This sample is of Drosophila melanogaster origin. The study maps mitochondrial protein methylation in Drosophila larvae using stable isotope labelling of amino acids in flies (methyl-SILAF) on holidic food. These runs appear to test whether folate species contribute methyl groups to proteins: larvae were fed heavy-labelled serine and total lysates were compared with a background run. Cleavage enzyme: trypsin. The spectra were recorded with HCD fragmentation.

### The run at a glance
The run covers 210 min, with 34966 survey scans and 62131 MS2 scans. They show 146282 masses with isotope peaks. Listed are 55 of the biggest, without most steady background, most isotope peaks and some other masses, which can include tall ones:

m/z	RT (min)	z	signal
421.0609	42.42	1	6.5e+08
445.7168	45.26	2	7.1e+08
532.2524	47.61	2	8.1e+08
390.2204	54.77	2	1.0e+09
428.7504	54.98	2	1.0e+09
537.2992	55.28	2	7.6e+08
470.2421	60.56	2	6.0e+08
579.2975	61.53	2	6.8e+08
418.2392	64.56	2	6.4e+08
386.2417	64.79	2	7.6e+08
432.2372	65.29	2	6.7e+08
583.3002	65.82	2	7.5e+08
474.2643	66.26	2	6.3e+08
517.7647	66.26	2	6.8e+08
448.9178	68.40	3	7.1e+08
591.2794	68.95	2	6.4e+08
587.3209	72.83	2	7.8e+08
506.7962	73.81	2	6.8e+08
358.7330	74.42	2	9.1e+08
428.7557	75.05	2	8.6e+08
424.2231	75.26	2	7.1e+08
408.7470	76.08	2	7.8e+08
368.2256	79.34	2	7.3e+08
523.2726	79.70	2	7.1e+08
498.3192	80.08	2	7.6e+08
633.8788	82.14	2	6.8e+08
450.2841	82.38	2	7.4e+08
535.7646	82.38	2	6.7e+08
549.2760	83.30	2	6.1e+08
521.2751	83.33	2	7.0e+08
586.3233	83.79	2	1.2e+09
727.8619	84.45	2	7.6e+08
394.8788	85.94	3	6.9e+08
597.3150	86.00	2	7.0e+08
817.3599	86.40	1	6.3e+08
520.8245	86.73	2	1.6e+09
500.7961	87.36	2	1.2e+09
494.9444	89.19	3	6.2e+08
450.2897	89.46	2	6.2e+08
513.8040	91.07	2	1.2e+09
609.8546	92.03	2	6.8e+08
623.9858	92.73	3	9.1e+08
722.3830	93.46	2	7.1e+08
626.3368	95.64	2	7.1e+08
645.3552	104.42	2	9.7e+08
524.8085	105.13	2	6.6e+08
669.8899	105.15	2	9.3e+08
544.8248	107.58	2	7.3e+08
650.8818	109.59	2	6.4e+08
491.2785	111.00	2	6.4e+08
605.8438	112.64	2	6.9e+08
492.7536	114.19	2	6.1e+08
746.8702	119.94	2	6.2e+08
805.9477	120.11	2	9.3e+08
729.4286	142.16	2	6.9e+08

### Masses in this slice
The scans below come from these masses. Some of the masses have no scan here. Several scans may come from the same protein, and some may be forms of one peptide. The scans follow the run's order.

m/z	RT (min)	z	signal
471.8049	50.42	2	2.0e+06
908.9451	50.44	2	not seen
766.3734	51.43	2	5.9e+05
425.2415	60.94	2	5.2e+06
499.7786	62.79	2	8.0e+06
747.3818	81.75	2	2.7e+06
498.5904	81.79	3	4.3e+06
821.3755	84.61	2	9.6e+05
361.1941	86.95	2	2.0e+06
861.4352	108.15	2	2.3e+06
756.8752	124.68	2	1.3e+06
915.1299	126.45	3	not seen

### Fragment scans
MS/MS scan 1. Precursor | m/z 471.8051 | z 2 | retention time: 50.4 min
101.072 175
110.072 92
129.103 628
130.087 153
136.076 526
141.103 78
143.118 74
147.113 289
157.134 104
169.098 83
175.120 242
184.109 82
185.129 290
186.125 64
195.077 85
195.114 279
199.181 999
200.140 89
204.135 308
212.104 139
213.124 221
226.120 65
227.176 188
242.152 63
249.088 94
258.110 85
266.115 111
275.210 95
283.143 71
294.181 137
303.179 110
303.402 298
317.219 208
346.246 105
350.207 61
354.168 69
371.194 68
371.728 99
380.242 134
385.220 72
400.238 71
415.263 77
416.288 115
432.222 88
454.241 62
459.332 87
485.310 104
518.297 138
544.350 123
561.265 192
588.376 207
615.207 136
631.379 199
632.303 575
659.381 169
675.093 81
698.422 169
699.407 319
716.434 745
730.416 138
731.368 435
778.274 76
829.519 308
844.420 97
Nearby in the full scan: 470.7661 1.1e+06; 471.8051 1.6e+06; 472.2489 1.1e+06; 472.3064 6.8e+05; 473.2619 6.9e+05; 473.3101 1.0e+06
Leading candidate: IIQEIAKK (99%)
What each peak is: 147.113 (y1 +K); 275.210 (y2 +K); 346.246 (y3 +A); 459.332 (y4 +I); 588.376 (y5 +E); 716.434 (y6 +Q); 829.519 (y7 +I); 415.263 (y7²⁺); 227.176 (b2 +II); 129.103 (y1-H2O); 130.087 (y1-NH3); 698.422 (y6-H2O); 699.407 (y6-NH3); 350.207 (y6-NH3²⁺); 199.181 (a2); 371.194 (IQE internal); 101.072 (Q immonium)
Probable second peptide in the scan: NPANGAVIGK, charge 2, m/z 470.77; its peaks: 204.135 (y2); 212.104 (b2); 283.143 (b3); 317.219 (y3); 416.288 (y4); 544.350 (y6)

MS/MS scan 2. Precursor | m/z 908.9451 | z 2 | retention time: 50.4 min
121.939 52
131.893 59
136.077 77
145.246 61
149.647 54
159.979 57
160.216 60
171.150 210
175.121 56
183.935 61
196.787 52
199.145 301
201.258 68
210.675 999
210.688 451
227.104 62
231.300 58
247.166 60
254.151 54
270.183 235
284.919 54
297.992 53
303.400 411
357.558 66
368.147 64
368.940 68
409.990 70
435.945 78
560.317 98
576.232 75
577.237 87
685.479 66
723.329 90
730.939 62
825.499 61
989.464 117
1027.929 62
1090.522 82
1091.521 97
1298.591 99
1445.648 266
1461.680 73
Leading candidate: VVATPEETNADEQKER isolated at M+1 (90%)
What each peak is: 175.121 (y1 +R); 560.317 (y4 +QKE); 989.464 (y8); 1090.522 (y9 +T); 1445.648 (y12 +PEE); 723.329 (y12²⁺); 199.145 (b2 +VV); 270.183 (b3 +A); 171.150 (a2); 1091.521 (y9 13C)

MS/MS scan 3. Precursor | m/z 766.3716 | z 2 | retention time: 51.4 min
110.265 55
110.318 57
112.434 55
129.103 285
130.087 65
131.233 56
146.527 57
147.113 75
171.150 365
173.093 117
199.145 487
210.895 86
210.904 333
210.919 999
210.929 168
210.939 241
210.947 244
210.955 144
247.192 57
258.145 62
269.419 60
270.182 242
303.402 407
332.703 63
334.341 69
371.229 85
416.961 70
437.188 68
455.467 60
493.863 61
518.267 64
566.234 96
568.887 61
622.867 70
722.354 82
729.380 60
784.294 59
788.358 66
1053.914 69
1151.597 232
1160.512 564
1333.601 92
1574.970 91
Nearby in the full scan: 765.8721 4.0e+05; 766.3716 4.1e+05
Leading candidate: VVATPEETNADEQK isolated at M+1 (80%)
What each peak is: 147.113 (y1 +K); 1160.512 (y10); 199.145 (b2 +VV); 270.182 (b3 +A); 371.229 (b4 +T); 129.103 (y1-H2O); 130.087 (y1-NH3); 258.145 (y2-NH3); 171.150 (a2)

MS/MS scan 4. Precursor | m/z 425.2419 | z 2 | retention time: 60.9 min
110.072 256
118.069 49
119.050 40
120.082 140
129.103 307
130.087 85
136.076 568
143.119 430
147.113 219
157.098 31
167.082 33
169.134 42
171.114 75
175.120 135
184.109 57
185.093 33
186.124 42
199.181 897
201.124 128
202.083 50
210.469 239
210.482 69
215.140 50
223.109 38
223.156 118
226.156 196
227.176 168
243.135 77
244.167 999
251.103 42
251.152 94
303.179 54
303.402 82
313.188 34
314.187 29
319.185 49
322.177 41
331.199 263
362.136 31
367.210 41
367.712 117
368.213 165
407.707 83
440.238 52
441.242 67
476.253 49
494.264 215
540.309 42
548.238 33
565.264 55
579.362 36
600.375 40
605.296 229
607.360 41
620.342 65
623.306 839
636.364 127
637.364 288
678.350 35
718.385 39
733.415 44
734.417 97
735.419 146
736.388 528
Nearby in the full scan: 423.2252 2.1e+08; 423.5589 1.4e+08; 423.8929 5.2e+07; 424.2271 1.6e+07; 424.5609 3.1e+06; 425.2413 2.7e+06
Leading candidate: IIEYSPK (95%)
What each peak is: 147.113 (y1 +K); 244.167 (y2 +P); 331.199 (y3 +S); 494.264 (y4 +Y); 623.306 (y5 +E); 736.388 (y6 +I); 227.176 (b2 +II); 129.103 (y1-H2O); 130.087 (y1-NH3); 226.156 (y2-H2O); 313.188 (y3-H2O); 476.253 (y4-H2O); 605.296 (y5-H2O); 718.385 (y6-H2O); 199.181 (a2); 157.098 (SP-CO internal); 167.082 (SP-H2O internal); 185.093 (SP internal); 215.140 (IE-CO internal); 223.109 (YS-CO internal); 243.135 (IE internal); 251.103 (YS internal); 136.076 (Y immonium)

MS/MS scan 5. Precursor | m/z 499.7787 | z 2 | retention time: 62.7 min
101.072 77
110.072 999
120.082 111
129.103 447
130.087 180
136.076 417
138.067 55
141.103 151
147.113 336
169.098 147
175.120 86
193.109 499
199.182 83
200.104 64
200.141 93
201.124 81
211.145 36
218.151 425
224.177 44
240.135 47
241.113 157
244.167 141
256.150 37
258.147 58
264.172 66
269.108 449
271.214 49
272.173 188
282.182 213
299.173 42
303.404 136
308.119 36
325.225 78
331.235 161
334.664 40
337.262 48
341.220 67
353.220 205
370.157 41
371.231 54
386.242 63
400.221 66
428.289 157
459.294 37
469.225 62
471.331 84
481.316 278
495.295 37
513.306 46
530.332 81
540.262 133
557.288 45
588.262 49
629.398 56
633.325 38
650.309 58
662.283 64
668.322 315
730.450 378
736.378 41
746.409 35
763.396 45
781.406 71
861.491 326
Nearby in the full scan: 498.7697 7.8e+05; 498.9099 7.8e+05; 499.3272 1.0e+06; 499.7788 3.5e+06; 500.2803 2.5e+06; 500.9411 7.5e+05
Leading candidate: HMTVAQLAK (99%)
What each peak is: 147.113 (y1 +K); 218.151 (y2 +A); 331.235 (y3 +L); 459.294 (y4 +Q); 530.332 (y5 +A); 629.398 (y6 +V); 730.450 (y7 +T); 861.491 (y8 +M); 269.108 (b2 +HM); 370.157 (b3 +T); 469.225 (b4 +V); 540.262 (b5 +A); 668.322 (b6 +Q); 334.664 (b6²⁺); 781.406 (b7 +L); 129.103 (y1-H2O); 130.087 (y1-NH3); 200.141 (y2-H2O); 201.124 (y2-NH3); 513.306 (y5-NH3); 650.309 (b6-H2O); 763.396 (b7-H2O); 241.113 (a2); 200.104 (AQ internal); 299.173 (VAQ internal); 400.221 (TVAQ internal); 101.072 (Q immonium); 110.072 (H immonium)

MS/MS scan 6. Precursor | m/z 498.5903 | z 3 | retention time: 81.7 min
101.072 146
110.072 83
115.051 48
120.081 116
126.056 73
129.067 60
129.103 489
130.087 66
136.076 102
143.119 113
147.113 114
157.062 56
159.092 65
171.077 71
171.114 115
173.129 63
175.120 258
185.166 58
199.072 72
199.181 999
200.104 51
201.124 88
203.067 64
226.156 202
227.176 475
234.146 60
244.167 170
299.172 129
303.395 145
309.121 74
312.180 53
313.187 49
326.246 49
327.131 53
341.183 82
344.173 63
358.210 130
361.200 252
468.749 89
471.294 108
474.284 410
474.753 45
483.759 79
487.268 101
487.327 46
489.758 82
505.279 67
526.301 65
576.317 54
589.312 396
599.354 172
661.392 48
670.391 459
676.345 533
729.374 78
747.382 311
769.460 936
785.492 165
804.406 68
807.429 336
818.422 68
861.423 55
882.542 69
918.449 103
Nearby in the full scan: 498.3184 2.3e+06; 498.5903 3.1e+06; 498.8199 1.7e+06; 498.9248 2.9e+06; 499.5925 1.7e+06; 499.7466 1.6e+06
Leading candidate: KFQTAGGGASDIWR (99%)
What each peak is: 175.120 (y1 +R); 361.200 (y2 +W); 474.284 (y3 +I); 589.312 (y4 +D); 676.345 (y5 +S); 804.406 (y7 +GA); 861.423 (y8 +G); 918.449 (y9 +G); 505.279 (b4); 576.317 (b5 +A); 747.382 (b8 +GGG); 818.422 (b9 +A); 344.173 (y2-NH3); 487.268 (b4-H2O); 729.374 (b8-H2O); 101.072 (Q immonium); 120.081 (F immonium); 159.092 (W immonium)
Probable second peptide in the scan: LIVAQINPK, charge 2, m/z 498.32; its peaks: 147.113 (y1); 227.176 (b2); 244.167 (y2); 326.246 (b3); 358.210 (y3); 471.294 (y4); 599.354 (y5); 670.391 (y6); 769.460 (y7); 882.542 (y8)

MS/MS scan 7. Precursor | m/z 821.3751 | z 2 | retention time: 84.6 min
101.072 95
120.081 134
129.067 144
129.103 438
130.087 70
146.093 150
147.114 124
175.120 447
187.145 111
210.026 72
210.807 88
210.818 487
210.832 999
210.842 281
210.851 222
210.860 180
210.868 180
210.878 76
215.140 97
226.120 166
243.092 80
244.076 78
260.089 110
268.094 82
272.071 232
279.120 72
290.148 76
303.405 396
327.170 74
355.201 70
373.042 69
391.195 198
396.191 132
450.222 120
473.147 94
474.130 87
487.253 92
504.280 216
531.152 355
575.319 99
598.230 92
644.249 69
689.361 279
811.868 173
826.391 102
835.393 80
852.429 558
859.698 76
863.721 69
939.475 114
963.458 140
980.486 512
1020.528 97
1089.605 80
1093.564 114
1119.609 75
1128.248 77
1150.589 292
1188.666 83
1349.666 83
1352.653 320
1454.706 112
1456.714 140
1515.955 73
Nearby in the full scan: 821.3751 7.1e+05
Leading candidate: QC(cam)SDGLQYNALTDR isolated at M+1 (99%)
What each peak is: 175.120 (y1 +R); 290.148 (y2 +D); 391.195 (y3 +T); 504.280 (y4 +L); 575.319 (y5 +A); 689.361 (y6 +N); 852.429 (y7 +Y); 980.486 (y8 +Q); 1093.564 (y9 +L); 1150.589 (y10 +G); 1352.653 (y12 +SD); 487.253 (y4-NH3); 835.393 (y7-NH3); 963.458 (y8-NH3); 272.071 (b2-NH3); 473.147 (b4-H2O); 474.130 (b4-NH3); 531.152 (b5-NH3); 101.072 (a1); 811.868 (parent-H2O²⁺); 187.145 (LT-CO internal); 215.140 (LT internal); 260.089 (SDG internal)

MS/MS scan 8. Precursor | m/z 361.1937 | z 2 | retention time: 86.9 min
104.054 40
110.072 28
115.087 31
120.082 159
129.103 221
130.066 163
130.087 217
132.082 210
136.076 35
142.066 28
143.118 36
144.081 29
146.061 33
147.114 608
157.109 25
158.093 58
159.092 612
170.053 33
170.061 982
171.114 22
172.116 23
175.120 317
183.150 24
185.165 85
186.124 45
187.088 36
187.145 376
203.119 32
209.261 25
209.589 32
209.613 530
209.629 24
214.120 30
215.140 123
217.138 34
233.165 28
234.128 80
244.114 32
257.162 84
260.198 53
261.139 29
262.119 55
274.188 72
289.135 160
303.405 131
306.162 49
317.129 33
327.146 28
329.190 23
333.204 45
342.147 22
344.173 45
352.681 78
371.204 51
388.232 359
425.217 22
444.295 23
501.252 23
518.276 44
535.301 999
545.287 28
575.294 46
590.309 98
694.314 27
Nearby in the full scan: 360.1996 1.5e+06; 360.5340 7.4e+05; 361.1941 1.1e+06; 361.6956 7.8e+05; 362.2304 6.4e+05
Leading candidate: unassigned

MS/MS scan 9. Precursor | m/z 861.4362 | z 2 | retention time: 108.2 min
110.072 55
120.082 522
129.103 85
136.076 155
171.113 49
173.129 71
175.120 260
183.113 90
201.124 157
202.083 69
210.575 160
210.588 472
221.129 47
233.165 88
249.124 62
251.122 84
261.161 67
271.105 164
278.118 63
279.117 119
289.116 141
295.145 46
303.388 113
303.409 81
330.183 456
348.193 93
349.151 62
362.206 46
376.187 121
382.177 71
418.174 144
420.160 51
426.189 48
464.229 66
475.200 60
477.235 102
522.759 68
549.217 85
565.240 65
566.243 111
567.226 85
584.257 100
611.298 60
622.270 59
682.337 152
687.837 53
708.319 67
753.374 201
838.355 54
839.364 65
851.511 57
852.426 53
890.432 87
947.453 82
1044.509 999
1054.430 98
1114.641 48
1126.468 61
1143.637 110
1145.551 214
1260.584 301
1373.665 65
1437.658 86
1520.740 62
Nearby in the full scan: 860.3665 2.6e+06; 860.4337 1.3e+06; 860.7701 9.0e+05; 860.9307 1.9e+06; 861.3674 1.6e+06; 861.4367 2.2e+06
Leading candidate: VTFLDTPGHAAFSAMR isolated at M+1 (99%)
What each peak is: 175.120 (y1 +R); 464.229 (y4 +SAM); 611.298 (y5 +F); 682.337 (y6 +A); 753.374 (y7 +A); 890.432 (y8 +H); 947.453 (y9 +G); 1044.509 (y10 +P); 522.759 (y10²⁺); 1145.551 (y11 +T); 1260.584 (y12 +D); 1373.665 (y13 +L); 1520.740 (y14 +F); 201.124 (b2 +VT); 348.193 (b3 +F); 183.113 (b2-H2O); 330.183 (b3-H2O); 173.129 (a2); 852.426 (parent-NH3²⁺); 221.129 (TF-CO internal); 233.165 (FL-CO internal); 249.124 (TF internal); 261.161 (FL internal); 362.206 (TFL internal); 376.187 (FLD internal); 477.235 (TFLD internal); 110.072 (H immonium); 120.082 (F immonium)

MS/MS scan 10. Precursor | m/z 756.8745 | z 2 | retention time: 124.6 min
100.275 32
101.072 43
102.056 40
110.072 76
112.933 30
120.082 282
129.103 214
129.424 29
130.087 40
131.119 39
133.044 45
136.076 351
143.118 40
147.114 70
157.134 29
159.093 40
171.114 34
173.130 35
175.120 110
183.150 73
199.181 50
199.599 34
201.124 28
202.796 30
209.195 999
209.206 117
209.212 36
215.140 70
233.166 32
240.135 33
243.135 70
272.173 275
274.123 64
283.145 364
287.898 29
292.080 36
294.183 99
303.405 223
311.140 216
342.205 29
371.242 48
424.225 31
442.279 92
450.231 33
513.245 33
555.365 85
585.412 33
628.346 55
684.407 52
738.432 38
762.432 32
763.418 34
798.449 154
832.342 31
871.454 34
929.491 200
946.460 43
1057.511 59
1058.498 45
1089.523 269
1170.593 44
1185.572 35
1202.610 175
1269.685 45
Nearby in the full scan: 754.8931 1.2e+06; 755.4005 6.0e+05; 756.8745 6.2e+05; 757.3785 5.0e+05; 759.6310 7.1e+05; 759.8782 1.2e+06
Leading candidate: YFLC(cam)MNEIAVPR (99%)
What each peak is: 175.120 (y1 +R); 272.173 (y2 +P); 371.242 (y3 +V); 442.279 (y4 +A); 555.365 (y5 +I); 684.407 (y6 +E); 798.449 (y7 +N); 929.491 (y8 +M); 1089.523 (y9 +C(cam)); 1202.610 (y10 +L); 311.140 (b2 +YF); 424.225 (b3 +L); 1185.572 (y10-NH3); 283.145 (a2); 143.118 (AV-CO internal); 171.114 (AV internal); 215.140 (EI-CO internal); 243.135 (EI internal); 274.123 (LC(cam) internal); 292.080 (C(cam)M internal); 102.056 (E immonium); 120.082 (F immonium); 133.044 (C(cam) immonium); 136.076 (Y immonium)

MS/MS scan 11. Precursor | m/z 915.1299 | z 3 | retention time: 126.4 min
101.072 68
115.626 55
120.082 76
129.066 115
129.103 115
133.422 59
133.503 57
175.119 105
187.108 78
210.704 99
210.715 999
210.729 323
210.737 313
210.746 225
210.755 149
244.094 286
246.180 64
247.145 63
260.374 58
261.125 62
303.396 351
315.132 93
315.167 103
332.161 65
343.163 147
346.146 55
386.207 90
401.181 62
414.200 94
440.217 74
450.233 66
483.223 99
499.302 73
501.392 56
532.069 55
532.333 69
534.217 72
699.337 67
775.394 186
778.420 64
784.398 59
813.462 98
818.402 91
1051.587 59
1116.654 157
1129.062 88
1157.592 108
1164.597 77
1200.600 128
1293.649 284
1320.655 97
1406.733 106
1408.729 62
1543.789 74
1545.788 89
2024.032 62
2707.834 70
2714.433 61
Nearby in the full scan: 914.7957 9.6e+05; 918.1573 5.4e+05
Leading candidate: GADVAAGEAGGITQHIGAFTVTLENGER isolated at M+2 (90%)
What each peak is: 175.119 (y1 +R); 818.402 (y7); 1293.649 (y12); 1406.733 (y13 +I); 1543.789 (y14 +H); 1129.062 (y22²⁺); 1164.597 (y23²⁺ +A); 129.066 (b2 +GA); 244.094 (b3 +D); 343.163 (b4 +V); 414.200 (b5 +A); 450.233 (y8-H2O²⁺); 101.072 (a2); 315.167 (a4); 386.207 (a5); 315.132 (GEAG internal); 120.082 (F immonium)

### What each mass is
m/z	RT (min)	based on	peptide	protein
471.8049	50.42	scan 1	IIQEIAKK	mIF2
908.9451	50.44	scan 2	VVATPEETNADEQKER isolated at M+1	mIF2
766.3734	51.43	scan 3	VVATPEETNADEQK isolated at M+1 (uncertain)	mIF2, if the peptide is right
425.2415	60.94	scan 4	IIEYSPK	mIF2
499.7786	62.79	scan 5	HMTVAQLAK	mIF2
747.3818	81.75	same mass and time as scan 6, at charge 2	KFQTAGGGASDIWR	mIF2
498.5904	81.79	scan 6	KFQTAGGGASDIWR	mIF2
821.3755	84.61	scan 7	QC(cam)SDGLQYNALTDR isolated at M+1	FI06483p (B6IDQ8)
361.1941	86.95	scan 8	not assigned	-
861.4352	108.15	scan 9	VTFLDTPGHAAFSAMR isolated at M+1	mIF2
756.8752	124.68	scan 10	YFLC(cam)MNEIAVPR	FI06483p (B6IDQ8)
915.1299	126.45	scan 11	GADVAAGEAGGITQHIGAFTVTLENGER isolated at M+2	mIF2

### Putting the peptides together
- Scans 1, 2, 4, 5, 6, 9 and 11: 7 peptides of FI21480p1 (mIF2, Q9VAV2). These scans cover residues 54-83, 116-123, 130-145 and 184-227 of its 696 residues. Scan 3 may belong here too.
- Scans 7 and 10: 2 peptides of FI06483p (CG10725-RB, B6IDQ8). These scans cover residues 48-59 and 115-128 of its 272 residues.